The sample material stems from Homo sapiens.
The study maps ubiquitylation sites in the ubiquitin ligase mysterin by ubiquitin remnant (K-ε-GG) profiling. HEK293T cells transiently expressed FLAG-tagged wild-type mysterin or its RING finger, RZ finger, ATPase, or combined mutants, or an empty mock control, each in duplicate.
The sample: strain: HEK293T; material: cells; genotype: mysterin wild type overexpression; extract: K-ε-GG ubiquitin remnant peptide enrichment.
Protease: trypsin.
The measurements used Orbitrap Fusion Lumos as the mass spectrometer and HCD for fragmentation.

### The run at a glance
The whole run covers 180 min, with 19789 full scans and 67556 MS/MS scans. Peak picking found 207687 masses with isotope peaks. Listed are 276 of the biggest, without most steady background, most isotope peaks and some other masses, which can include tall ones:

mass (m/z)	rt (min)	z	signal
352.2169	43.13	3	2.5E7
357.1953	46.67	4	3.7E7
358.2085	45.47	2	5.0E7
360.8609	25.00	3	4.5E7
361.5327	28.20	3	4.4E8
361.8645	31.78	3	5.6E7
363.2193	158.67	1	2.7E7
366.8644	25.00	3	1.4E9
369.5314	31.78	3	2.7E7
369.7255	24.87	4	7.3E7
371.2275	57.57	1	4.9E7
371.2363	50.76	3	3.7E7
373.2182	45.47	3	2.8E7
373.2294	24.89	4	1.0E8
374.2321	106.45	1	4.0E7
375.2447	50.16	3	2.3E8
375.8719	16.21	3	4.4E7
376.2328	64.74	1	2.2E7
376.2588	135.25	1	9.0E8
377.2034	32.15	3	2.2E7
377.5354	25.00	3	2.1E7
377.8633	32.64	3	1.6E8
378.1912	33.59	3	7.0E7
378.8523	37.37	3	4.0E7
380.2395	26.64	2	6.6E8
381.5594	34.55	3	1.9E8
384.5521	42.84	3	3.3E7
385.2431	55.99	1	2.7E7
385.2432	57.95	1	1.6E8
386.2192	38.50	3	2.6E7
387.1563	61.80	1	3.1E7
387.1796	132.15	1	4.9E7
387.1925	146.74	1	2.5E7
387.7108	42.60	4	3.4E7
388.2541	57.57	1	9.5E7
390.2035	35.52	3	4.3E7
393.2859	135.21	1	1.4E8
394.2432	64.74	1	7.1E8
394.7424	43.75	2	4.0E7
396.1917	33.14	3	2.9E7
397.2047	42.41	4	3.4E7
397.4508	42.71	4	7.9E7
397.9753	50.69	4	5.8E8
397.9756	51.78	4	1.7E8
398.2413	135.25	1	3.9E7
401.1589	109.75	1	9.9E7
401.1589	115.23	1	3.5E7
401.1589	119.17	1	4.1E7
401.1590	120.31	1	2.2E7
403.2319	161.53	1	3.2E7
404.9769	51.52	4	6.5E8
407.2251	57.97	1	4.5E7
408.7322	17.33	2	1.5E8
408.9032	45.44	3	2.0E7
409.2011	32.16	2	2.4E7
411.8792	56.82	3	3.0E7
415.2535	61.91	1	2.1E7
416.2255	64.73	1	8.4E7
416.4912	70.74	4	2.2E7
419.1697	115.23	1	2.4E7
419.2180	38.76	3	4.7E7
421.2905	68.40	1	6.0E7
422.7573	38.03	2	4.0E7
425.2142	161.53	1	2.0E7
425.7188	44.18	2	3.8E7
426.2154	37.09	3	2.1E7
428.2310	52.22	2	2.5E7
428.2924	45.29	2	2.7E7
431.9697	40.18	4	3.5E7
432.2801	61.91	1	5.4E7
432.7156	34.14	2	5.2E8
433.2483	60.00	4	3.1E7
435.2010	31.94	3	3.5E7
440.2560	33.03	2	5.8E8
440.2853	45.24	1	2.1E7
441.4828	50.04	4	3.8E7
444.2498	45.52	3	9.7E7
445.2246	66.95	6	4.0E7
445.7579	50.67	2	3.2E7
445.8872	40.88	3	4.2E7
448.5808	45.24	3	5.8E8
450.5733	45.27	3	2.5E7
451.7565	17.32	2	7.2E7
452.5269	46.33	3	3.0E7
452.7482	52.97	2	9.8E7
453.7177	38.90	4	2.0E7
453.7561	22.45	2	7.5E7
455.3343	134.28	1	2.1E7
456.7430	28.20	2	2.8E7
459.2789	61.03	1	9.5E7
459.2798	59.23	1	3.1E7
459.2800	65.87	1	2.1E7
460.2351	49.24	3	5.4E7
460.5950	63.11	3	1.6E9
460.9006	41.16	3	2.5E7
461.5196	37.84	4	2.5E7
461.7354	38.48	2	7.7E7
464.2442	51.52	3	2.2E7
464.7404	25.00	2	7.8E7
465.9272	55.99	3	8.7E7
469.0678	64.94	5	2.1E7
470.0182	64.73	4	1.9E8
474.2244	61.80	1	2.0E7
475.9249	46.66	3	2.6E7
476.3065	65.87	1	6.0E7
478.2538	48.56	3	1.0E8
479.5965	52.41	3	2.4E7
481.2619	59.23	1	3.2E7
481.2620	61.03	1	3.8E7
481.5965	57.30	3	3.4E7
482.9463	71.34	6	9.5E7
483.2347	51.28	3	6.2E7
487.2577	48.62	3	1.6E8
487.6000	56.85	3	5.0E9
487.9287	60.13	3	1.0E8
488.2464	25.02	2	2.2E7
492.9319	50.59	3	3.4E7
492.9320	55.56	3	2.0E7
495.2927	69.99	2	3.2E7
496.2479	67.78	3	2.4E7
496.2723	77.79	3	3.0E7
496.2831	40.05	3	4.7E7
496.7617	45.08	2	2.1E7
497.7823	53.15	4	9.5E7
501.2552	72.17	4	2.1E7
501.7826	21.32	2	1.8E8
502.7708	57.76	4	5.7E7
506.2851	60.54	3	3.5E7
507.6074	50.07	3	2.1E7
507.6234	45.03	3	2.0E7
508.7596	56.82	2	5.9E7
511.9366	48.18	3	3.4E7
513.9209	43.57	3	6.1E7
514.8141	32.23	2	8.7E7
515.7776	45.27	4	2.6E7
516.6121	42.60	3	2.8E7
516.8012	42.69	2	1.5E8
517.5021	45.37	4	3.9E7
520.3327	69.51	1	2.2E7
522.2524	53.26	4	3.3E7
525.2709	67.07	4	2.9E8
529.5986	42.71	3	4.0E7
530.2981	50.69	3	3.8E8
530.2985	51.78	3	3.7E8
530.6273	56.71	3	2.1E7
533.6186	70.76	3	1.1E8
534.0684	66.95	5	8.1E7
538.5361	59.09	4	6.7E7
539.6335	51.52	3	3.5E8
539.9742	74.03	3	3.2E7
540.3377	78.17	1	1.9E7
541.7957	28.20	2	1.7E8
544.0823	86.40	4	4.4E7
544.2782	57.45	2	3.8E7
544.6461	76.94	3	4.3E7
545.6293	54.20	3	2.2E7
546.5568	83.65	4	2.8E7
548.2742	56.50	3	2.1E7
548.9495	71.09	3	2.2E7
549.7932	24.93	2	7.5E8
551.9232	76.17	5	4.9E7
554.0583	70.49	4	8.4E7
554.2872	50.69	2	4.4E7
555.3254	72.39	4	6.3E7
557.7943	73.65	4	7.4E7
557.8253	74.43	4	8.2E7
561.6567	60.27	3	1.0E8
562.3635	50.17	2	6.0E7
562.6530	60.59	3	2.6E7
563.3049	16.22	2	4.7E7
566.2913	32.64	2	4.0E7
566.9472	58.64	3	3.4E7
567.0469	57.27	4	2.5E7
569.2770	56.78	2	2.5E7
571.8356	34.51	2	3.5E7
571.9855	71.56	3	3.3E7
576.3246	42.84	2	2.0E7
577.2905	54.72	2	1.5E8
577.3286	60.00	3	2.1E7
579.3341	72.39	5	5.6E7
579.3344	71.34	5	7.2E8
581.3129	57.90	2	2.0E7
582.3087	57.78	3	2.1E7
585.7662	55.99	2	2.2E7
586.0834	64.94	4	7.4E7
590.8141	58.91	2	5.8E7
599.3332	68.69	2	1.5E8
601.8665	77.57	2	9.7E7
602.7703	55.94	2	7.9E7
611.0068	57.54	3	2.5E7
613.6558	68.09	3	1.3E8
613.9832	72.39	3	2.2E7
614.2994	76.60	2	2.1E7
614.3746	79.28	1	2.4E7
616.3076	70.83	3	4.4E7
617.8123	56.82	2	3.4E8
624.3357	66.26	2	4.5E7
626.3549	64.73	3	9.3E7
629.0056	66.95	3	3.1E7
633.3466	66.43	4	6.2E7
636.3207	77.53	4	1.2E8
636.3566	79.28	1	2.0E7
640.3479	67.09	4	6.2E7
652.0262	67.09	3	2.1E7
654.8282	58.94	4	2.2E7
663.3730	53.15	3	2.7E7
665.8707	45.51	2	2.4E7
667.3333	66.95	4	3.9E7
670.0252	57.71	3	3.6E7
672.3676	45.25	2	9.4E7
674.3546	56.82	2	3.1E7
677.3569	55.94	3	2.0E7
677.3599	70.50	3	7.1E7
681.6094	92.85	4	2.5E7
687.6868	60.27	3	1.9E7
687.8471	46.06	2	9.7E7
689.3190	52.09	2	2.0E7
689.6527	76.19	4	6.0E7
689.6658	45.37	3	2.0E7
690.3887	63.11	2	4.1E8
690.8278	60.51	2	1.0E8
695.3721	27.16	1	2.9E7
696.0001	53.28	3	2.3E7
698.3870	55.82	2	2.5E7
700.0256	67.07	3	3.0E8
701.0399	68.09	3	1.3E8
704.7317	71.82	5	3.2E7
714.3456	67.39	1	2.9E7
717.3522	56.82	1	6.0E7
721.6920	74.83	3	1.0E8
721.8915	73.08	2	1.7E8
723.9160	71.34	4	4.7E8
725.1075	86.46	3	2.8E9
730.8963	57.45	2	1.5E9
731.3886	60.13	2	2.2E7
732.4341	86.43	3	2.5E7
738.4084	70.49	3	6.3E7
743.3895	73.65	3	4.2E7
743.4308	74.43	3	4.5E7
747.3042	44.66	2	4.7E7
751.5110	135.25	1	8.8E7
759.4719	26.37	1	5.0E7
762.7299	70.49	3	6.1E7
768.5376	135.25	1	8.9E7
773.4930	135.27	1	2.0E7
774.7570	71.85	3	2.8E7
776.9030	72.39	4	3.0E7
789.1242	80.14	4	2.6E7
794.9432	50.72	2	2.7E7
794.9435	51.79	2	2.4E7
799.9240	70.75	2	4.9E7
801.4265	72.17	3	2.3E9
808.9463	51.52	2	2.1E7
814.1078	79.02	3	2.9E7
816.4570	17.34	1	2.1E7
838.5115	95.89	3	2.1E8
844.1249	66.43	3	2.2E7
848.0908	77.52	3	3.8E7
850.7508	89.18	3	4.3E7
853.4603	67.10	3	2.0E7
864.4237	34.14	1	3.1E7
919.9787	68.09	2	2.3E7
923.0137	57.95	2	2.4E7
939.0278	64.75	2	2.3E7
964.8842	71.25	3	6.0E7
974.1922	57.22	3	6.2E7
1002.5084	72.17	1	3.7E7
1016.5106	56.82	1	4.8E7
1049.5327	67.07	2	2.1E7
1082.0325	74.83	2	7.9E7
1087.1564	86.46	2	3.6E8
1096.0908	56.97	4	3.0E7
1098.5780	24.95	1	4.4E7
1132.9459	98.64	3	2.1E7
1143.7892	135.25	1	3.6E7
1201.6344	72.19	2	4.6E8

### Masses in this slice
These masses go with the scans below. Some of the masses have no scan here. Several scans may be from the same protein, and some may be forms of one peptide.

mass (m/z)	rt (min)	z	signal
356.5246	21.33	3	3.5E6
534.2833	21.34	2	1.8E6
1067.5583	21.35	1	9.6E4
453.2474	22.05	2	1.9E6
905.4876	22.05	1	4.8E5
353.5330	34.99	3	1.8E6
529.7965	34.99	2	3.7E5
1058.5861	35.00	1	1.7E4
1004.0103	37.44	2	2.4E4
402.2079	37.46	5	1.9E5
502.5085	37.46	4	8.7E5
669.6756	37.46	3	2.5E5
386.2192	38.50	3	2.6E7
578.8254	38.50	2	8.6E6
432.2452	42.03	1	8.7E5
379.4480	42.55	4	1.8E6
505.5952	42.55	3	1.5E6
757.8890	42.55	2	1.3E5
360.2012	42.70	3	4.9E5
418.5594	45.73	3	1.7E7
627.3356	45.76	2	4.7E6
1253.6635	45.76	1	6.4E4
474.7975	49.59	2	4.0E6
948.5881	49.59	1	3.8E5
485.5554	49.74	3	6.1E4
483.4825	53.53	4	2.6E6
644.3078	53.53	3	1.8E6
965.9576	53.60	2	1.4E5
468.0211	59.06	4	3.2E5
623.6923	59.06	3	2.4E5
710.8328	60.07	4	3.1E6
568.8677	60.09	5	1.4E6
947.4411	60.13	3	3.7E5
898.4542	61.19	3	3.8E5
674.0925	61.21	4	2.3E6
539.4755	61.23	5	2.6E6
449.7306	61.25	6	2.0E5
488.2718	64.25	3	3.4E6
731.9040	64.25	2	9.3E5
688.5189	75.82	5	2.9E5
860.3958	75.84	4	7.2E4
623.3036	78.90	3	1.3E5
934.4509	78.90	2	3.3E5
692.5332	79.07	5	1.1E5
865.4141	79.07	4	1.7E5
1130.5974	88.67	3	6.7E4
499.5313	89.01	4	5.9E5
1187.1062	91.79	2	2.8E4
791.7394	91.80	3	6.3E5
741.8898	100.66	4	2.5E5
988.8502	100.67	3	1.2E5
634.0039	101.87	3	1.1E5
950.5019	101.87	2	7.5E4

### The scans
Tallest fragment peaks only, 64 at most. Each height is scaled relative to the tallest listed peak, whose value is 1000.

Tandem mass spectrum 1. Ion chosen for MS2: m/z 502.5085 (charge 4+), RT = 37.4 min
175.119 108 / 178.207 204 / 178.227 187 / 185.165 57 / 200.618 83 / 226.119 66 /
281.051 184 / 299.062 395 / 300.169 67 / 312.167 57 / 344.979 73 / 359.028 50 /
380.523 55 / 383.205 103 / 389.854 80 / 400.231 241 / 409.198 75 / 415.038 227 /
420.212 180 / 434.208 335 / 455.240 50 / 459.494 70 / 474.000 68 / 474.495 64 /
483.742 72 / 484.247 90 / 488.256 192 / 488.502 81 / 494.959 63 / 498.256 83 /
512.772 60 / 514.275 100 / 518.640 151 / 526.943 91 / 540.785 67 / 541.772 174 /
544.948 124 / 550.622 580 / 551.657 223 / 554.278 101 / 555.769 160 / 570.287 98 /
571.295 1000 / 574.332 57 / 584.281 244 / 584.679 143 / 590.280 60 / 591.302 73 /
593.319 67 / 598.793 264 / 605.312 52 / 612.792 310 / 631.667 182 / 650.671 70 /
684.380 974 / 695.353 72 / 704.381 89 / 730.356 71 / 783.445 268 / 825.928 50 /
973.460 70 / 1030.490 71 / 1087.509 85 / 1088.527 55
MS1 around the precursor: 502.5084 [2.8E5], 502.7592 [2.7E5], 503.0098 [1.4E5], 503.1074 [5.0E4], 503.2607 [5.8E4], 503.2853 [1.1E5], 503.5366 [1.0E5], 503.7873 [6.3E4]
Matches:
- DK(+114.04)ADRTQTGHVLGNPQR | almost certain, 99%
From: E3 ubiquitin-protein ligase RNF213 (RNF213, Q63HN8)
Marked peaks: 175.119 [y1+], 400.231 [y3+], 200.618 [y3++], 514.275 [y4+], 571.295 [y5+], 684.380 [y6+], 783.445 [y7+], 526.943 [y14+++], 550.622 [y15+++], 1030.490 [b8+], 1087.509 [b9+], 612.792 [b10++], 383.205 [y3-NH3+], 498.256 [p-NH3++++], 226.119 [PQ internal]

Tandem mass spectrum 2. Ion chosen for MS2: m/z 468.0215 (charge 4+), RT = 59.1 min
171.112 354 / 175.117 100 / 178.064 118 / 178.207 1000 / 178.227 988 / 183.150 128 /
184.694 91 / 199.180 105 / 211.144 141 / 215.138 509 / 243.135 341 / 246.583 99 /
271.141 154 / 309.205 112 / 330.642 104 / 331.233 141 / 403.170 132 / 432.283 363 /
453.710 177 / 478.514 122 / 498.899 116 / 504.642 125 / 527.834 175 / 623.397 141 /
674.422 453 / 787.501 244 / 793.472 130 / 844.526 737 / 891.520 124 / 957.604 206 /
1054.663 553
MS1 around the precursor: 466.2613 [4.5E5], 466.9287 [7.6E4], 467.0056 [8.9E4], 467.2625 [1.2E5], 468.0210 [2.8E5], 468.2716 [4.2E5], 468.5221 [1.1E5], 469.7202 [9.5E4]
Matches:
- AVLEC(+57.02)K(+114.04)PLGIK(+114.04)TALK | highly likely, 90%
From: E3 ubiquitin-protein ligase RNF213 (RNF213, Q63HN8)
Marked peaks: 331.233 [y3+], 432.283 [y4+], 674.422 [y5+], 787.501 [y6+], 844.526 [y7+], 957.604 [y8+], 1054.663 [y9+], 527.834 [y9++], 171.112 [b2+]

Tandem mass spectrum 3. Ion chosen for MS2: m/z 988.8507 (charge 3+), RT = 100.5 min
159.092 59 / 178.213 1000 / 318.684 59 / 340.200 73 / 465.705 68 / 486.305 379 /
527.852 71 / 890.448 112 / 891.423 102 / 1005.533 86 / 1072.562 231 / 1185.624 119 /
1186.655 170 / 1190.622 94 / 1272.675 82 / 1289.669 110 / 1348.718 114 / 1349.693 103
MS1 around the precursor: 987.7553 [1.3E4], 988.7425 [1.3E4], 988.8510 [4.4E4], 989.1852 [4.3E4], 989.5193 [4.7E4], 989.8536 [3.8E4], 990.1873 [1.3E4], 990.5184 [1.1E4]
Matches:
- IKDYLEELWVQAQYITDAEGLPK(+114.04)K | highly likely, 85%
From: E3 ubiquitin-protein ligase RNF213 (RNF213, Q63HN8)
Marked peaks: 486.305 [y3+], 1072.562 [y9+], 1185.624 [y10+], 1348.718 [y11+], 1190.622 [b9+], 1289.669 [b10+], 890.448 [b14++], 1272.675 [b10-NH3+], 340.200 [PK(+114.04) internal], 159.092 [imm. W]

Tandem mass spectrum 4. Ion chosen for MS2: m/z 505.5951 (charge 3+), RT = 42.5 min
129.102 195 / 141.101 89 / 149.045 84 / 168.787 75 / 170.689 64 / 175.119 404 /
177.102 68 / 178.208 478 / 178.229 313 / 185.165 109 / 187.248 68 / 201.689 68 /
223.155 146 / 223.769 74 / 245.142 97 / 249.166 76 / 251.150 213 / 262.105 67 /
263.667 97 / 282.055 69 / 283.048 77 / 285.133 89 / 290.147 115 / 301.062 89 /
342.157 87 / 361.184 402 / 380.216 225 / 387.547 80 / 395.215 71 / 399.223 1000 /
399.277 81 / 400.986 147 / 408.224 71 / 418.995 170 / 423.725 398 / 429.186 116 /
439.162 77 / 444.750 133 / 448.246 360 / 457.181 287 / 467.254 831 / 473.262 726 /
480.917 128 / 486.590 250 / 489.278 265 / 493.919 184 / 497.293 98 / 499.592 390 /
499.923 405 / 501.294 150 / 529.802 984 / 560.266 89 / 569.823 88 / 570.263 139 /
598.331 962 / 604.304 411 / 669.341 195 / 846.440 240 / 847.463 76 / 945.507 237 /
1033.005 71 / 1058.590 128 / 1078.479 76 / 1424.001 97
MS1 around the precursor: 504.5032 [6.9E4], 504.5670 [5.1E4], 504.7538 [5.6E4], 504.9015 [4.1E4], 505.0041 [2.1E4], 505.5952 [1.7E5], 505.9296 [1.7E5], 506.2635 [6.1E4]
Matches:
- DGFHLVK(+114.04)DKADR | almost certain, 99%
From: E3 ubiquitin-protein ligase RNF213 (RNF213, Q63HN8)
Marked peaks: 175.119 [y1+], 290.147 [y2+], 361.184 [y3+], 489.278 [y4+], 245.142 [y4++], 604.304 [y5+], 846.440 [y6+], 423.725 [y6++], 945.507 [y7+], 473.262 [y7++], 1058.590 [y8+], 529.802 [y8++], 598.331 [y9++], 399.223 [y9+++], 448.246 [y10+++], 467.254 [y11+++], 457.181 [b4+], 570.263 [b5+], 669.341 [b6+], 429.186 [a4+], 499.592 [p-H2O+++], 499.923 [p-NH3+++], 223.155 [HL-CO internal], 251.150 [HL internal], 285.133 [FH internal], 342.157 [GFH internal]

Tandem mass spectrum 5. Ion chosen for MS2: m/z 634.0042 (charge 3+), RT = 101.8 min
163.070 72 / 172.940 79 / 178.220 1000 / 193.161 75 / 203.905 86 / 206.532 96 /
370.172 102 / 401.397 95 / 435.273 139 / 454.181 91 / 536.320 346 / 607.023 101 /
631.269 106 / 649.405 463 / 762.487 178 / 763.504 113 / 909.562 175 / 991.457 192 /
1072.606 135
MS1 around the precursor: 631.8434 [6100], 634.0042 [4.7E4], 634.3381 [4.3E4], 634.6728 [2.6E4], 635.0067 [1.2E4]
Matches:
- TPQSQQSAYFLLTLFR | highly likely, 90%
From: E3 ubiquitin-protein ligase RNF213 (RNF213, Q63HN8)
Marked peaks: 435.273 [y3+], 536.320 [y4+], 649.405 [y5+], 762.487 [y6+], 909.562 [y7+], 1072.606 [y8+], 991.457 [b9+]

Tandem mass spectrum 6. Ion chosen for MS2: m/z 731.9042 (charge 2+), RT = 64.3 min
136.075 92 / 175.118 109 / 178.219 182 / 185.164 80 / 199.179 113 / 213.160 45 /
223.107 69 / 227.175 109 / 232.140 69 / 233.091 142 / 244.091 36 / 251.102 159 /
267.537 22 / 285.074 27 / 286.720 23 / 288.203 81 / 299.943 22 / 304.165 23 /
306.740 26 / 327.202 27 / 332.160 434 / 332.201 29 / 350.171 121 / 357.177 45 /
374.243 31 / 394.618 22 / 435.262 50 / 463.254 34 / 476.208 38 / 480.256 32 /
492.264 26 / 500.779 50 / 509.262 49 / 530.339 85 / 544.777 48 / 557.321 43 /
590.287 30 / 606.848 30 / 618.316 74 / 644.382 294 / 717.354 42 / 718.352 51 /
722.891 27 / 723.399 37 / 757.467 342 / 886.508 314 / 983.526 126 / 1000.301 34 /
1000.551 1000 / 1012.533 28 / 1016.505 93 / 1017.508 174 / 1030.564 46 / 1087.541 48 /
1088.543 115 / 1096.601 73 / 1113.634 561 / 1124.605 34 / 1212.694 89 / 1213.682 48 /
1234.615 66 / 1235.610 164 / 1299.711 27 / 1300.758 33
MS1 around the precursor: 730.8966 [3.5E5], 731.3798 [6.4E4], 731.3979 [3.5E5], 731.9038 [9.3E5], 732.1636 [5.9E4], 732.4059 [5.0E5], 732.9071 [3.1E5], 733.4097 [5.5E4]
Matches:
- YSVINEINK(+114.04)IR | almost certain, 99%
From: E3 ubiquitin-protein ligase RNF213 (RNF213, Q63HN8)
Marked peaks: 175.118 [y1+], 288.203 [y2+], 530.339 [y3+], 644.382 [y4+], 757.467 [y5+], 886.508 [y6+], 1000.551 [y7+], 500.779 [y7++], 1113.634 [y8+], 557.321 [y8++], 1212.694 [y9+], 251.102 [b2+], 350.171 [b3+], 463.254 [b4+], 983.526 [y7-NH3+], 492.264 [y7-NH3++], 1096.601 [y8-NH3+], 233.091 [b2-H2O+], 332.160 [b3-H2O+], 223.107 [a2+], 435.262 [a4+], 722.891 [p-H2O++], 185.164 [VI-CO internal], 213.160 [VI internal], 244.091 [NE internal], 327.202 [VIN internal], 357.177 [INE internal], 136.075 [imm. Y], 723.399 [p-H2O++ isotope]

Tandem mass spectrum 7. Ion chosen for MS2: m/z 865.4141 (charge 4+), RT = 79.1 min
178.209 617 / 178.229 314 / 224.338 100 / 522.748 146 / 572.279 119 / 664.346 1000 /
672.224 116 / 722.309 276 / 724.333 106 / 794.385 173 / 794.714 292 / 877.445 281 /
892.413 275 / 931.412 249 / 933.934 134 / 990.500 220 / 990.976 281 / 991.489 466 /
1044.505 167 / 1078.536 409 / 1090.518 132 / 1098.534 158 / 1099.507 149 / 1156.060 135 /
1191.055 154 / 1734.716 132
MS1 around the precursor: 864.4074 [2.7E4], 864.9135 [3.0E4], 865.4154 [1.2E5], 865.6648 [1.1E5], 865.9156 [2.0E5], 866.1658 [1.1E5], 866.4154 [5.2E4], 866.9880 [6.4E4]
Matches:
- HK(+114.04)GEMAYIVVQNHMNLSENASNNVPFSWK | highly likely, 90%
From: E3 ubiquitin-protein ligase RNF213 (RNF213, Q63HN8)
Marked peaks: 664.346 [y5+], 877.445 [y7+], 991.489 [y8+], 1078.536 [y9+], 931.412 [b7+], 1044.505 [b8+], 522.748 [b8++], 572.279 [b9++], 933.934 [b15++], 990.500 [b16++], 1098.534 [b18++], 1191.055 [b20++], 794.385 [b20+++], 794.714 [b20+++ isotope]

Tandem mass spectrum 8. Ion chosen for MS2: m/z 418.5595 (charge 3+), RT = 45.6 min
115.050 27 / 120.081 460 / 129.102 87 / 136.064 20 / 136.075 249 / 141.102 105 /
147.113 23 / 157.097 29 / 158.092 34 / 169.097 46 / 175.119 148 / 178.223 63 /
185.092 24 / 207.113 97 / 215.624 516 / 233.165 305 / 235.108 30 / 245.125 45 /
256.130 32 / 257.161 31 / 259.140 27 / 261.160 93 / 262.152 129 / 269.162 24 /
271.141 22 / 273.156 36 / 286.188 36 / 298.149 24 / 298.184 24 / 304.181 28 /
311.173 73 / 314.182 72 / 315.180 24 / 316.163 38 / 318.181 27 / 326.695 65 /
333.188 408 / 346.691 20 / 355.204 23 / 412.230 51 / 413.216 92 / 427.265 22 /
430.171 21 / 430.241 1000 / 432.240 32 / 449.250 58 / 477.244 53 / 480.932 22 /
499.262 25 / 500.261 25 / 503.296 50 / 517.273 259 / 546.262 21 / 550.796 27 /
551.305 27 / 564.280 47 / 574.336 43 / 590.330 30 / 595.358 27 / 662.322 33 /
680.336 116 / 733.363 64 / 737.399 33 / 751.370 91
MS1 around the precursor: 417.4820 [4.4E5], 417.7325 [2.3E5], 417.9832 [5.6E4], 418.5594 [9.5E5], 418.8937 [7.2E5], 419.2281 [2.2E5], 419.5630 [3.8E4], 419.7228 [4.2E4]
Matches:
- FLK(+114.04)AYSPASR | almost certain, 99%
From: E3 ubiquitin-protein ligase RNF213 (RNF213, Q63HN8)
Marked peaks: 175.119 [y1+], 262.152 [y2+], 333.188 [y3+], 430.241 [y4+], 215.624 [y4++], 517.273 [y5+], 259.140 [y5++], 680.336 [y6+], 751.370 [y7+], 261.160 [b2+], 503.296 [b3+], 574.336 [b4+], 737.399 [b5+], 158.092 [y1-NH3+], 245.125 [y2-NH3+], 315.180 [y3-H2O+], 316.163 [y3-NH3+], 412.230 [y4-H2O+], 413.216 [y4-NH3+], 207.113 [y4-NH3++], 499.262 [y5-H2O+], 662.322 [y6-H2O+], 733.363 [y7-H2O+], 233.165 [a2+], 141.102 [PA-CO internal], 157.097 [SP-CO internal], 169.097 [PA internal], 185.092 [SP internal], 235.108 [AY internal], 256.130 [SPA internal], 286.188 [K(+114.04)A-CO internal], 314.182 [K(+114.04)A internal], 427.265 [LK(+114.04)A internal], 477.244 [K(+114.04)AY internal], 564.280 [K(+114.04)AYS internal], 590.330 [LK(+114.04)AY internal], 120.081 [imm. F], 136.075 [imm. Y]

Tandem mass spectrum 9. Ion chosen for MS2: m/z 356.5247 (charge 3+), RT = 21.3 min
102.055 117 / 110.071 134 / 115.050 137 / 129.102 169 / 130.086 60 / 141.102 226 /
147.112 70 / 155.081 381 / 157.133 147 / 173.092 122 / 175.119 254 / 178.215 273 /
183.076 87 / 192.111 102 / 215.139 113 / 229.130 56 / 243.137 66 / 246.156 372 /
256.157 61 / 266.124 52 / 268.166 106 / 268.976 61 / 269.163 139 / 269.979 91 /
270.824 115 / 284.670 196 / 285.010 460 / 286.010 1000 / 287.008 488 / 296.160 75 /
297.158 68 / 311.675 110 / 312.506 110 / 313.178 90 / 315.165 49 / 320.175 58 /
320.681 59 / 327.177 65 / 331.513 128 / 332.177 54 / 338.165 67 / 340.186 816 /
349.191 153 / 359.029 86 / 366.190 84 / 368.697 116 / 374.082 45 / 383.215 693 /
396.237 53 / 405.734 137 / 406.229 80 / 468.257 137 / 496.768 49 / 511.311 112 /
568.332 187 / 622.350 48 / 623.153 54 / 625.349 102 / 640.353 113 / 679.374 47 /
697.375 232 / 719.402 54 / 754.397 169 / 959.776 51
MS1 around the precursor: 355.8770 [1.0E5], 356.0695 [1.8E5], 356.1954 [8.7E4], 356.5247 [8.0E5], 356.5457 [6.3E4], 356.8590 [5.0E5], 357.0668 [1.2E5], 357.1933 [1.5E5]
Matches:
- EAIEK(+114.04)HAR | almost certain, 99%
From: E3 ubiquitin-protein ligase RNF213 (RNF213, Q63HN8)
Marked peaks: 175.119 [y1+], 246.156 [y2+], 383.215 [y3+], 192.111 [y3++], 625.349 [y4+], 313.178 [y4++], 754.397 [y5+], 229.130 [y2-NH3+], 366.190 [y3-NH3+], 368.697 [y5-H2O++], 183.076 [b2-H2O+], 296.160 [b3-H2O+], 102.055 [a1+], 173.092 [a2+], 110.071 [imm. H]

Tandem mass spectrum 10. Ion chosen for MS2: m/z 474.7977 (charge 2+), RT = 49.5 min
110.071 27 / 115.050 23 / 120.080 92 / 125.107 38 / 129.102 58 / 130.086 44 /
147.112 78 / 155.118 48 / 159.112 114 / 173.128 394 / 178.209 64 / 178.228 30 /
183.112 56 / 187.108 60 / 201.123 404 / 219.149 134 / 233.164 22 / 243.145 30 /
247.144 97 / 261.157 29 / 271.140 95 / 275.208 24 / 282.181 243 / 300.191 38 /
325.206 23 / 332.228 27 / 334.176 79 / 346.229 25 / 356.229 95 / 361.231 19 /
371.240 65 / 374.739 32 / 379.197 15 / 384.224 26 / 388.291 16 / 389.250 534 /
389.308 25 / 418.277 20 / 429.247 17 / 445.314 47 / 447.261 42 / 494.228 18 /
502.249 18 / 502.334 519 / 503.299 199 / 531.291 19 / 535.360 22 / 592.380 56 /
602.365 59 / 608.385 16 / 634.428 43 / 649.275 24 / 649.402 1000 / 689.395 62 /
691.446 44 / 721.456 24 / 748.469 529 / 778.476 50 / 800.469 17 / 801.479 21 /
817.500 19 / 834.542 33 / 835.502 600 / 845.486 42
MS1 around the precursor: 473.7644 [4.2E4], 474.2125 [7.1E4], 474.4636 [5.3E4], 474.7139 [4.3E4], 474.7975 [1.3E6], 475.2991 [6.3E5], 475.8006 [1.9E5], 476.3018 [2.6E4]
Matches:
- LSVFLK(+114.04)K | almost certain, 98%
From: E3 ubiquitin-protein ligase RNF213 (RNF213, Q63HN8)
Marked peaks: 147.112 [y1+], 389.250 [y2+], 502.334 [y3+], 649.402 [y4+], 325.206 [y4++], 748.469 [y5+], 374.739 [y5++], 835.502 [y6+], 201.123 [b2+], 300.191 [b3+], 447.261 [b4+], 129.102 [y1-H2O+], 130.086 [y1-NH3+], 371.240 [y2-H2O+], 183.112 [b2-H2O+], 282.181 [b3-H2O+], 429.247 [b4-H2O+], 173.128 [a2+], 159.112 [SV-CO internal], 187.108 [SV internal], 219.149 [VF-CO internal], 233.164 [FL-CO internal], 247.144 [VF internal], 261.157 [FL internal], 334.176 [SVF internal], 356.229 [LK(+114.04) internal], 503.299 [FLK(+114.04) internal], 602.365 [VFLK(+114.04) internal], 120.080 [imm. F]

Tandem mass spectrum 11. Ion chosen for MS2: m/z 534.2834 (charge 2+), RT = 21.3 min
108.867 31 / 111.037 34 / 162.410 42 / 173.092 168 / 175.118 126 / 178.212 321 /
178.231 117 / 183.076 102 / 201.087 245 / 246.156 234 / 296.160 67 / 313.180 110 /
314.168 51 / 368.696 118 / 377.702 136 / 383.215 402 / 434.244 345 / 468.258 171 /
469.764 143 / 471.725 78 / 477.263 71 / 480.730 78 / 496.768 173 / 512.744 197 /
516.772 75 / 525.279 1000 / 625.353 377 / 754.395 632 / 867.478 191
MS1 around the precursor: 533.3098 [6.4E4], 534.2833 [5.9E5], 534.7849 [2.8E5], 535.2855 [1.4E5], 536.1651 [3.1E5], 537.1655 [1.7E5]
Same neutral mass as scan 9, in a different charge state and at about the same time. Recurring here: scan 9's y1+, y2+, y3+, y4+, y4++ and y5+.
Matches:
- EAIEK(+114.04)HAR | almost certain, 99%
From: E3 ubiquitin-protein ligase RNF213 (RNF213, Q63HN8)
Marked peaks: 175.118 [y1+], 246.156 [y2+], 383.215 [y3+], 625.353 [y4+], 313.180 [y4++], 754.395 [y5+], 377.702 [y5++], 867.478 [y6+], 434.244 [y6++], 469.764 [y7++], 201.087 [b2+], 314.168 [b3+], 368.696 [y5-H2O++], 183.076 [b2-H2O+], 296.160 [b3-H2O+], 173.092 [a2+], 525.279 [p-H2O++]

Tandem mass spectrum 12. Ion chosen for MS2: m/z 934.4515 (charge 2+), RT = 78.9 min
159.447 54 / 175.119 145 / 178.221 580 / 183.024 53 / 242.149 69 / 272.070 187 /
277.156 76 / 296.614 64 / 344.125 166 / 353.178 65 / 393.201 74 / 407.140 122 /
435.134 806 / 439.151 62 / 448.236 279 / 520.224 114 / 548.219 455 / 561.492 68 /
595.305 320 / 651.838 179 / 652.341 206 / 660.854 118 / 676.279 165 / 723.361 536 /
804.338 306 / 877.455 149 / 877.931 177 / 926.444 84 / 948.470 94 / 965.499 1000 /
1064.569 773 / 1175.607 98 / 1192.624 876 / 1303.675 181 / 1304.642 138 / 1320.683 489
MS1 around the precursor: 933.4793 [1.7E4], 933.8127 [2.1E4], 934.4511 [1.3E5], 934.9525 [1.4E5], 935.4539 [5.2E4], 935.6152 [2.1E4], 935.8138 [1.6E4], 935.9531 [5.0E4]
Matches:
- (-17.03)-QC(+57.02)YLQQVK(+114.04)QFC(+57.02)IR | almost certain, 99%
From: E3 ubiquitin-protein ligase RNF213 (RNF213, Q63HN8)
Marked peaks: 175.119 [y1+], 448.236 [y3+], 595.305 [y4+], 723.361 [y5+], 965.499 [y6+], 1064.569 [y7+], 1192.624 [y8+], 1320.683 [y9+], 660.854 [y9++], 272.070 [b2+], 435.134 [b3+], 548.219 [b4+], 676.279 [b5+], 804.338 [b6+], 948.470 [y6-NH3+], 1175.607 [y8-NH3+], 1303.675 [y9-NH3+], 652.341 [y9-NH3++], 407.140 [a3+], 520.224 [a4+], 242.149 [LQ internal], 277.156 [YL internal]

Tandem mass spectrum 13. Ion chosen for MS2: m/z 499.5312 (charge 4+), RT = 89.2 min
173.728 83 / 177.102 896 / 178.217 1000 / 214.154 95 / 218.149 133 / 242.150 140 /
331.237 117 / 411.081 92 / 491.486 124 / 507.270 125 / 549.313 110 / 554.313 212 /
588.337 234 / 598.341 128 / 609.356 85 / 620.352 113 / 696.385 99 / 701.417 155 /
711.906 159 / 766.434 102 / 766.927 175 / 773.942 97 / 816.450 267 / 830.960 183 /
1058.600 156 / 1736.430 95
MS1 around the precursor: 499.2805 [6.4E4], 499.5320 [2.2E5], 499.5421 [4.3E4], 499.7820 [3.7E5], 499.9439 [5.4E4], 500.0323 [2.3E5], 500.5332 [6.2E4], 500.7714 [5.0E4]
Matches:
- GFLQQHILK(+114.04)DLEQLAK | highly likely, 90%
From: E3 ubiquitin-protein ligase RNF213 (RNF213, Q63HN8)
Marked peaks: 218.149 [y2+], 331.237 [y3+], 588.337 [y5+], 701.417 [y6+], 816.450 [y7+], 1058.600 [y8+], 766.434 [y12-H2O++], 766.927 [y12-NH3++], 830.960 [y13-NH3++], 177.102 [a2+], 214.154 [LQ-CO internal], 242.150 [LQ internal], 507.270 [LQQH internal]

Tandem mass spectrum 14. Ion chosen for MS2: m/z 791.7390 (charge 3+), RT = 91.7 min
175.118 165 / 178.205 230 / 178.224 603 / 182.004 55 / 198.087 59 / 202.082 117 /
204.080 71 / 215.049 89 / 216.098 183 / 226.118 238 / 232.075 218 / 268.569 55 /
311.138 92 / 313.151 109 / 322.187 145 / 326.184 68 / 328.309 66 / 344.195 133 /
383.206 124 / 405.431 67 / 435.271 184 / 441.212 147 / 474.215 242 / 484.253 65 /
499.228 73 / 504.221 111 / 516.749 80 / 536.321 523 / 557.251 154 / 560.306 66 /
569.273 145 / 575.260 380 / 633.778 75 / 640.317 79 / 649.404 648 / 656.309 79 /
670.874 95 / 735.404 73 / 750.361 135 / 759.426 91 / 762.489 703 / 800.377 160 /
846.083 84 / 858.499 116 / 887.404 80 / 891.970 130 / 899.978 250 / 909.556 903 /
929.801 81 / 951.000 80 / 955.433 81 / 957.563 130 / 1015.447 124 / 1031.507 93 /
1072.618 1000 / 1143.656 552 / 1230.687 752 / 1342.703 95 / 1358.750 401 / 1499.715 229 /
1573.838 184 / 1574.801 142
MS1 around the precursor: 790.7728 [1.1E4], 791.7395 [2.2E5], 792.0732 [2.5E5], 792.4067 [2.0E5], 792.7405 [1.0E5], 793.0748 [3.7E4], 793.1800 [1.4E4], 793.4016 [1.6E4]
Relative to scan 5, the neutral mass is about 473.20 Da heavier. Recurring here: that scan's y3+, y4+, y5+, y6+, y7+ and y8+.
Matches:
- AC(+57.02)K(+114.04)TPQSQQSAYFLLTLFR | almost certain, 99%
From: E3 ubiquitin-protein ligase RNF213 (RNF213, Q63HN8)
Marked peaks: 175.118 [y1+], 322.187 [y2+], 435.271 [y3+], 536.321 [y4+], 649.404 [y5+], 762.489 [y6+], 909.556 [y7+], 1072.618 [y8+], 1143.656 [y9+], 1230.687 [y10+], 1358.750 [y11+], 1573.838 [y13+], 899.978 [y15++], 232.075 [b2+], 474.215 [b3+], 575.260 [b4+], 800.377 [b6+], 887.404 [b7+], 670.874 [y11-H2O++], 557.251 [b4-H2O+], 499.228 [b8-H2O++], 204.080 [a2+], 198.087 [QS-H2O internal], 216.098 [QS internal], 226.118 [PQ internal], 311.138 [YF internal], 313.151 [PQS internal], 326.184 [K(+114.04)T-H2O internal], 344.195 [K(+114.04)T internal], 441.212 [PQSQ internal], 504.221 [C(+57.02)K(+114.04)T internal]

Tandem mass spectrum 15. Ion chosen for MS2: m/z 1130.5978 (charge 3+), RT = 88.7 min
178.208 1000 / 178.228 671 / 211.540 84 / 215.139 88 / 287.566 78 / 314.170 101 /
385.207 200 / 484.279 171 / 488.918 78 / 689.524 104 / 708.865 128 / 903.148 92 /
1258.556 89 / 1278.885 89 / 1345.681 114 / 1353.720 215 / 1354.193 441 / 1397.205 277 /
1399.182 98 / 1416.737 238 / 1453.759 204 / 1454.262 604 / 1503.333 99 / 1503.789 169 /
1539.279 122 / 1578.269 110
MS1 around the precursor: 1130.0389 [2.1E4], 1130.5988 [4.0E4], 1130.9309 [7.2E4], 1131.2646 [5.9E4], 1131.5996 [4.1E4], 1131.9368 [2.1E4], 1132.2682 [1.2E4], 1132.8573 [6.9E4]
Matches:
- EIAAVISPELEHLDK(+114.04)TLPTMNNLISQDKR | about even, 60%
From: E3 ubiquitin-protein ligase RNF213 (RNF213, Q63HN8), if the peptide is right
Marked peaks: 1416.737 [y12+], 708.865 [y12++], 1353.720 [y22++], 1397.205 [y23++], 1453.759 [y24++], 314.170 [b3+], 385.207 [b4+], 484.279 [b5+], 215.139 [a2+], 1454.262 [y24++ isotope]

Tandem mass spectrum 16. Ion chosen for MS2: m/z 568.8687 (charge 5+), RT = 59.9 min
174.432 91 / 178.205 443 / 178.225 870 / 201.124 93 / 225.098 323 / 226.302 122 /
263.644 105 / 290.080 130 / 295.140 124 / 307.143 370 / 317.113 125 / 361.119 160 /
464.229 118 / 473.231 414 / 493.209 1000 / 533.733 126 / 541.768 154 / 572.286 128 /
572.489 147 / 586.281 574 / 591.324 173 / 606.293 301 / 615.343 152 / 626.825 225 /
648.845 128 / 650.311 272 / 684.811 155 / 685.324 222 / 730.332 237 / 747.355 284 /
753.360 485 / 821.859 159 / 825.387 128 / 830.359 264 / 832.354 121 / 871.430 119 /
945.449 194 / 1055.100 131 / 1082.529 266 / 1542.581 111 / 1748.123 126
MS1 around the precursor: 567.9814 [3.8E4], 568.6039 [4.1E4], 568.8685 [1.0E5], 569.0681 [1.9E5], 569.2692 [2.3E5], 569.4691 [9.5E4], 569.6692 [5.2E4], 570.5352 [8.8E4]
Matches:
- SHNASLHPTPEQC(+57.02)EAVSK(+114.04)FIGEC(+57.02)K | almost certain, 99%
From: E3 ubiquitin-protein ligase RNF213 (RNF213, Q63HN8)
Marked peaks: 307.143 [y2+], 493.209 [y4+], 606.293 [y5+], 753.360 [y6+], 1082.529 [y8+], 541.768 [y8++], 626.825 [y10++], 225.098 [b2+], 747.355 [b7+], 945.449 [b9+], 473.231 [b9++], 586.281 [b11++], 650.311 [b12++], 730.332 [b13++], 830.359 [b15++], 295.140 [y5-NH3++], 464.229 [b9-H2O++], 821.859 [b15-NH3++], 201.124 [SL internal], 290.080 [C(+57.02)E internal], 361.119 [C(+57.02)EA internal]

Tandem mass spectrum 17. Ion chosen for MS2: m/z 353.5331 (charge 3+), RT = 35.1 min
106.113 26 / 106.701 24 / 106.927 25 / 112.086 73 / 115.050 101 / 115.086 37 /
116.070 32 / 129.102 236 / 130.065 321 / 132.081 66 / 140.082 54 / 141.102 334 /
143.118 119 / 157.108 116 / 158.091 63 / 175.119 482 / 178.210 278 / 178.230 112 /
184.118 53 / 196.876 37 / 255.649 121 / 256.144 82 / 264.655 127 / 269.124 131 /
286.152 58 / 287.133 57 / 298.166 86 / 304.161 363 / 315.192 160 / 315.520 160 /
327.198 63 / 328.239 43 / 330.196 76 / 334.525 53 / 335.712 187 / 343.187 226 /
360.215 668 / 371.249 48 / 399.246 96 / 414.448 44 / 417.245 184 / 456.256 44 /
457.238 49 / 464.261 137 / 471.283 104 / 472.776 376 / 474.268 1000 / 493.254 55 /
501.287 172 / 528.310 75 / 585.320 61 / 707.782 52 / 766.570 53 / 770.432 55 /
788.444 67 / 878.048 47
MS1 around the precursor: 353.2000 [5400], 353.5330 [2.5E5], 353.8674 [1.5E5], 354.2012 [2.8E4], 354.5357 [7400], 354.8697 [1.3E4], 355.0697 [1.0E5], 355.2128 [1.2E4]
Matches:
- RWK(+114.04)GLER | almost certain, 99%
From: E3 ubiquitin-protein ligase RNF213 (RNF213, Q63HN8)
Marked peaks: 175.119 [y1+], 304.161 [y2+], 417.245 [y3+], 474.268 [y4+], 343.187 [b2+], 585.320 [b3+], 157.108 [y1-H2O+], 158.091 [y1-NH3+], 286.152 [y2-H2O+], 287.133 [y2-NH3+], 456.256 [y4-H2O+], 457.238 [y4-NH3+], 315.192 [a2+], 112.086 [imm. R-NH3]

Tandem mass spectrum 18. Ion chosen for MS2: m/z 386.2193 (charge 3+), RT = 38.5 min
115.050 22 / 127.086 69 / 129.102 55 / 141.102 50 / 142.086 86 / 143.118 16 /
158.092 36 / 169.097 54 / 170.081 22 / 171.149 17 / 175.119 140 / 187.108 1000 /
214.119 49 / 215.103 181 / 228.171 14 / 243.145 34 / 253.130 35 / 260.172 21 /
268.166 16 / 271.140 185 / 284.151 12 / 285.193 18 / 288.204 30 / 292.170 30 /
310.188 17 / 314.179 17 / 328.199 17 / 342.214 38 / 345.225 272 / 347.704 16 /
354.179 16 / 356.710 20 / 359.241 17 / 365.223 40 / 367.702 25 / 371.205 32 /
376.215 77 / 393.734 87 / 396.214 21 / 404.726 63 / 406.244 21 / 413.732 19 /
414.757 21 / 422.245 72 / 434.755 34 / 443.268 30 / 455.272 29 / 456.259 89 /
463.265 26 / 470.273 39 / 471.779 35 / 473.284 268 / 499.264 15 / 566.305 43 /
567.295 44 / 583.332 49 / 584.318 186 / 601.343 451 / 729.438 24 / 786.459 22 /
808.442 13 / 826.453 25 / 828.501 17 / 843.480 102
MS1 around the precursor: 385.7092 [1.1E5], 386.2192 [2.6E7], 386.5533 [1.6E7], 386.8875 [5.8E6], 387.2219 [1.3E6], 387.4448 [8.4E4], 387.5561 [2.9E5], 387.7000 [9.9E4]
Matches:
- DVVK(+114.04)QQGLR | almost certain, 99%
From: E3 ubiquitin-protein ligase RNF213 (RNF213, Q63HN8)
Marked peaks: 175.119 [y1+], 288.204 [y2+], 345.225 [y3+], 473.284 [y4+], 601.343 [y5+], 843.480 [y6+], 422.245 [y6++], 471.779 [y7++], 215.103 [b2+], 158.092 [y1-NH3+], 328.199 [y3-NH3+], 455.272 [y4-H2O+], 456.259 [y4-NH3+], 584.318 [y5-NH3+], 826.453 [y6-NH3+], 413.732 [y6-NH3++], 463.265 [y7-NH3++], 187.108 [a2+], 342.214 [VK(+114.04) internal], 371.205 [K(+114.04)Q internal], 470.273 [VK(+114.04)Q internal], 499.264 [K(+114.04)QQ internal]

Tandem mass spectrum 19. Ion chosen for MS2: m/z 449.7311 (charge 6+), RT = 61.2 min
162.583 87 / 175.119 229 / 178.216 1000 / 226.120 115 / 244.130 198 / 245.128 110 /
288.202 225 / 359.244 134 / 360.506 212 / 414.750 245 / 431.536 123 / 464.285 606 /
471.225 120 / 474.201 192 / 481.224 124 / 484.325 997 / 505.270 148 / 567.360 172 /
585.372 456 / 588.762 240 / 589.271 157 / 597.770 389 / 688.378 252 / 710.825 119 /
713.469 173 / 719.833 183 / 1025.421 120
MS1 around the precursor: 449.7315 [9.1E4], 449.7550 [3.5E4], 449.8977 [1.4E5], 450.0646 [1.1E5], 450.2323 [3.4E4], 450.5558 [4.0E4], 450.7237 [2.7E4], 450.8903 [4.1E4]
Matches:
- HC(+57.02)EHTK(+114.04)SLSPFNDVVDKTPVIR | highly likely, 90%
From: E3 ubiquitin-protein ligase RNF213 (RNF213, Q63HN8)
Marked peaks: 175.119 [y1+], 288.202 [y2+], 484.325 [y4+], 585.372 [y5+], 713.469 [y6+], 414.750 [y7++], 464.285 [y8++], 597.770 [b9++], 719.833 [b11++], 567.360 [y5-H2O+], 588.762 [b9-H2O++], 710.825 [b11-H2O++], 244.130 [DK internal], 245.128 [PF internal], 474.201 [PFND internal]

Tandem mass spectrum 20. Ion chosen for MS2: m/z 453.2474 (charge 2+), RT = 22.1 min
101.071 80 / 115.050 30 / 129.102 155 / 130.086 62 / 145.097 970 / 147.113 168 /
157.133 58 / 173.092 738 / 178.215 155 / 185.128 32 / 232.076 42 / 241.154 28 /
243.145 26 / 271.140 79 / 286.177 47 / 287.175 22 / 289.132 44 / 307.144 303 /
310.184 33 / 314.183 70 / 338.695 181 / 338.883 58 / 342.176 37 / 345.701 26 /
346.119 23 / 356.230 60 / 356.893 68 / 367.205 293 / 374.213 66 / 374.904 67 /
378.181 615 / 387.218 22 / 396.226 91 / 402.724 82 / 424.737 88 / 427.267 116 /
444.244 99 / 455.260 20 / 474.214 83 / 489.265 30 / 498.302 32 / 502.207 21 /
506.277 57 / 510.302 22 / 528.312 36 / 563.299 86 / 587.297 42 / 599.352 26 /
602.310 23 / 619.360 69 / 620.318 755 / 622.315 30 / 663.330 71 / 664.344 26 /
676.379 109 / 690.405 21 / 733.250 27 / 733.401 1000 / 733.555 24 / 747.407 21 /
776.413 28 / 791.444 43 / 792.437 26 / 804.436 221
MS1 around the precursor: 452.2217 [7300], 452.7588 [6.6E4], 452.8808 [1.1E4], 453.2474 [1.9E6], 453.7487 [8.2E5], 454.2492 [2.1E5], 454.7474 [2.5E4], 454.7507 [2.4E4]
Matches:
- TALK(+114.04)AC(+57.02)K | almost certain, 99%
From: E3 ubiquitin-protein ligase RNF213 (RNF213, Q63HN8) (or a close relative)
Marked peaks: 147.113 [y1+], 307.144 [y2+], 378.181 [y3+], 620.318 [y4+], 733.401 [y5+], 367.205 [y5++], 804.436 [y6+], 402.724 [y6++], 173.092 [b2+], 286.177 [b3+], 528.312 [b4+], 599.352 [b5+], 129.102 [y1-H2O+], 130.086 [y1-NH3+], 289.132 [y2-H2O+], 602.310 [y4-H2O+], 510.302 [b4-H2O+], 145.097 [a2+], 444.244 [p-H2O++], 157.133 [AL-CO internal], 185.128 [AL internal], 232.076 [AC(+57.02) internal], 314.183 [K(+114.04)A internal], 356.230 [LK(+114.04) internal], 427.267 [ALK(+114.04) internal], 474.214 [K(+114.04)AC(+57.02) internal], 498.302 [ALK(+114.04)A internal], 587.297 [LK(+114.04)AC(+57.02) internal]

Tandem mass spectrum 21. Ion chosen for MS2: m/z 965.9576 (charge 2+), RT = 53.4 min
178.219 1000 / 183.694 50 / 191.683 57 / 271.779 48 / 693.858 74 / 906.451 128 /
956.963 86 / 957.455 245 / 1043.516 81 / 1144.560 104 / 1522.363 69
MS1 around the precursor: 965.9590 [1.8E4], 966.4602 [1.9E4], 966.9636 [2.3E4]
Matches:
- ENSDVK(+114.04)THGPFEAVMR | highly likely, 90%
From: E3 ubiquitin-protein ligase RNF213 (RNF213, Q63HN8)
Marked peaks: 906.451 [y8+], 1043.516 [y9+], 1144.560 [y10+], 693.858 [y11++], 956.963 [p-H2O++], 957.455 [p-NH3++]

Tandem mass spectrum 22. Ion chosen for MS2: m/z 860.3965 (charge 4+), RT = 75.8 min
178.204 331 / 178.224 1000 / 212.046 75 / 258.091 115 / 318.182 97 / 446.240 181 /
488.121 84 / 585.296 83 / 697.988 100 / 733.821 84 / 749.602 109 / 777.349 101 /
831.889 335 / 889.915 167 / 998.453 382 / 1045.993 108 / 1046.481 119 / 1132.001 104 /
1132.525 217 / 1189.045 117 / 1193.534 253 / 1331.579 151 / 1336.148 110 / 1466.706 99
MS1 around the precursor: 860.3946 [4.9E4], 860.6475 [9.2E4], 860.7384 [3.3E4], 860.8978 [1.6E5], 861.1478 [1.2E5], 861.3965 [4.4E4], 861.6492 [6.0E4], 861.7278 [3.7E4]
Matches:
- FGIQPC(+57.02)SIC(+57.02)LGDAK(+114.04)DPVC(+57.02)LPC(+57.02)DHVHC(+57.02)LR | highly likely, 90%
From: E3 ubiquitin-protein ligase RNF213 (RNF213, Q63HN8)
Marked peaks: 585.296 [y4+], 1193.534 [y9+], 733.821 [y11++], 831.889 [y13++], 1045.993 [y16++], 1132.001 [y18++], 998.453 [y24+++], 318.182 [b3+], 446.240 [b4+], 1331.579 [b12-NH3+]

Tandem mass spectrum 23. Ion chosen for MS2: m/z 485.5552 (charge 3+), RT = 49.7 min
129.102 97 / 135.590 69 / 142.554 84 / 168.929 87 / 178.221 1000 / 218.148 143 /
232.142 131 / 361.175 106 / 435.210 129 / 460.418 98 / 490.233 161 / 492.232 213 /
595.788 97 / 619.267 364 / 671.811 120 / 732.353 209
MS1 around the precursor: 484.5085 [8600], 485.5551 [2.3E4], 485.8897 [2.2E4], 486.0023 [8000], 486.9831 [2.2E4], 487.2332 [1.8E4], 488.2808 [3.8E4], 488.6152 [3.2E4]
Matches:
- NDELNHLEEEGR | almost certain, 99%
From: E3 ubiquitin-protein ligase RNF213 (RNF213, Q63HN8)
Marked peaks: 232.142 [y2+], 490.233 [y4+], 619.267 [y5+], 732.353 [y6+], 435.210 [y7++], 492.232 [y8++]

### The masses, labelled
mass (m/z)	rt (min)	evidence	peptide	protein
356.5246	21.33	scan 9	EAIEK(+114.04)HAR	RNF213
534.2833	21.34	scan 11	EAIEK(+114.04)HAR	RNF213
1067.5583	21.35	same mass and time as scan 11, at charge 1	EAIEK(+114.04)HAR	RNF213
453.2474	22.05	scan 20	TALK(+114.04)AC(+57.02)K	RNF213 (or a close relative)
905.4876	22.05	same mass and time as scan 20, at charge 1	TALK(+114.04)AC(+57.02)K	RNF213 (or a close relative)
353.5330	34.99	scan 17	RWK(+114.04)GLER	RNF213
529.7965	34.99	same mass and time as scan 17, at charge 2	RWK(+114.04)GLER	RNF213
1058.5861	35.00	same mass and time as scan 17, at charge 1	RWK(+114.04)GLER	RNF213
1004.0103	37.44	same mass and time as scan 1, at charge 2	DK(+114.04)ADRTQTGHVLGNPQR	RNF213
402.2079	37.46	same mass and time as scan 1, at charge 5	DK(+114.04)ADRTQTGHVLGNPQR	RNF213
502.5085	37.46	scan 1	DK(+114.04)ADRTQTGHVLGNPQR	RNF213
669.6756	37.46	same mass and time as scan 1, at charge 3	DK(+114.04)ADRTQTGHVLGNPQR	RNF213
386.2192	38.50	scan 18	DVVK(+114.04)QQGLR	RNF213
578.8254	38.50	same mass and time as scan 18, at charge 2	DVVK(+114.04)QQGLR	RNF213
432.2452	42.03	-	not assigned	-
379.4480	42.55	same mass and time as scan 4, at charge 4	DGFHLVK(+114.04)DKADR	RNF213
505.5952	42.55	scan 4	DGFHLVK(+114.04)DKADR	RNF213
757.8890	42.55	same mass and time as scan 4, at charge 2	DGFHLVK(+114.04)DKADR	RNF213
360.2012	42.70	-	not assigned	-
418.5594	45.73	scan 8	FLK(+114.04)AYSPASR	RNF213
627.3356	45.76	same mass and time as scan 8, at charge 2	FLK(+114.04)AYSPASR	RNF213
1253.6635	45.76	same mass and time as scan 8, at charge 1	FLK(+114.04)AYSPASR	RNF213
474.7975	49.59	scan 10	LSVFLK(+114.04)K	RNF213
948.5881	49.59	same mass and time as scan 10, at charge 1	LSVFLK(+114.04)K	RNF213
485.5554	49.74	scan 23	NDELNHLEEEGR	RNF213
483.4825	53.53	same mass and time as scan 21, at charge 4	ENSDVK(+114.04)THGPFEAVMR	RNF213
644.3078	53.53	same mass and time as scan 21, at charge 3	ENSDVK(+114.04)THGPFEAVMR	RNF213
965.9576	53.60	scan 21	ENSDVK(+114.04)THGPFEAVMR	RNF213
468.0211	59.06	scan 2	AVLEC(+57.02)K(+114.04)PLGIK(+114.04)TALK	RNF213
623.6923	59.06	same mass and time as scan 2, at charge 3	AVLEC(+57.02)K(+114.04)PLGIK(+114.04)TALK	RNF213
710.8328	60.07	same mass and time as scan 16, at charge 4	SHNASLHPTPEQC(+57.02)EAVSK(+114.04)FIGEC(+57.02)K	RNF213
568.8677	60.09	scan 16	SHNASLHPTPEQC(+57.02)EAVSK(+114.04)FIGEC(+57.02)K	RNF213
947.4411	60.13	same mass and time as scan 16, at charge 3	SHNASLHPTPEQC(+57.02)EAVSK(+114.04)FIGEC(+57.02)K	RNF213
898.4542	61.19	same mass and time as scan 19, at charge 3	HC(+57.02)EHTK(+114.04)SLSPFNDVVDKTPVIR	RNF213
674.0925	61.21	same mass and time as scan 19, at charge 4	HC(+57.02)EHTK(+114.04)SLSPFNDVVDKTPVIR	RNF213
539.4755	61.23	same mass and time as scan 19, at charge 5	HC(+57.02)EHTK(+114.04)SLSPFNDVVDKTPVIR	RNF213
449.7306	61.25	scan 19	HC(+57.02)EHTK(+114.04)SLSPFNDVVDKTPVIR	RNF213
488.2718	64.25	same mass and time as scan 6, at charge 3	YSVINEINK(+114.04)IR	RNF213
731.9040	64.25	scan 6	YSVINEINK(+114.04)IR	RNF213
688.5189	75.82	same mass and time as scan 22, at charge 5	FGIQPC(+57.02)SIC(+57.02)LGDAK(+114.04)DPVC(+57.02)LPC(+57.02)DHVHC(+57.02)LR	RNF213
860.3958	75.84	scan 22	FGIQPC(+57.02)SIC(+57.02)LGDAK(+114.04)DPVC(+57.02)LPC(+57.02)DHVHC(+57.02)LR	RNF213
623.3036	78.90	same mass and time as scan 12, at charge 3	(-17.03)-QC(+57.02)YLQQVK(+114.04)QFC(+57.02)IR	RNF213
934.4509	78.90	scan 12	(-17.03)-QC(+57.02)YLQQVK(+114.04)QFC(+57.02)IR	RNF213
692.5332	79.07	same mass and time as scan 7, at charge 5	HK(+114.04)GEMAYIVVQNHMNLSENASNNVPFSWK	RNF213
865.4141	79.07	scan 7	HK(+114.04)GEMAYIVVQNHMNLSENASNNVPFSWK	RNF213
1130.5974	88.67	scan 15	EIAAVISPELEHLDK(+114.04)TLPTMNNLISQDKR (uncertain)	RNF213, if the peptide is right
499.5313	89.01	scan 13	GFLQQHILK(+114.04)DLEQLAK	RNF213
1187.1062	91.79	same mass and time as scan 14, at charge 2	AC(+57.02)K(+114.04)TPQSQQSAYFLLTLFR	RNF213
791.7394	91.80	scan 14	AC(+57.02)K(+114.04)TPQSQQSAYFLLTLFR	RNF213
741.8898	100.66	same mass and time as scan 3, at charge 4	IKDYLEELWVQAQYITDAEGLPK(+114.04)K	RNF213
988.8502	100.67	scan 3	IKDYLEELWVQAQYITDAEGLPK(+114.04)K	RNF213
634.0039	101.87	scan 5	TPQSQQSAYFLLTLFR	RNF213
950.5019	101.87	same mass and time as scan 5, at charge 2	TPQSQQSAYFLLTLFR	RNF213

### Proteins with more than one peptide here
- Scans 1, 2, 3, 4, 5, 6, 7, 8, 9, 10, 11, 12, 13, 14, 16, 17, 18, 19, 20, 21, 22 and 23: 21 peptides of E3 ubiquitin-protein ligase RNF213 (RNF213, Q63HN8). These scans cover residues 3396-3406, 3586-3592, 3686-3738, 3961-3976, 3992-4019, 4053-4060, 4110-4131, 4192-4213, 4257-4269, 4309-4317, 4344-4377, 4385-4408, 4493-4499, 4541-4564 and 4614-4629 of its 5207 residues. 1 of the peptides could also come from a close relative. Scan 15 may belong here too.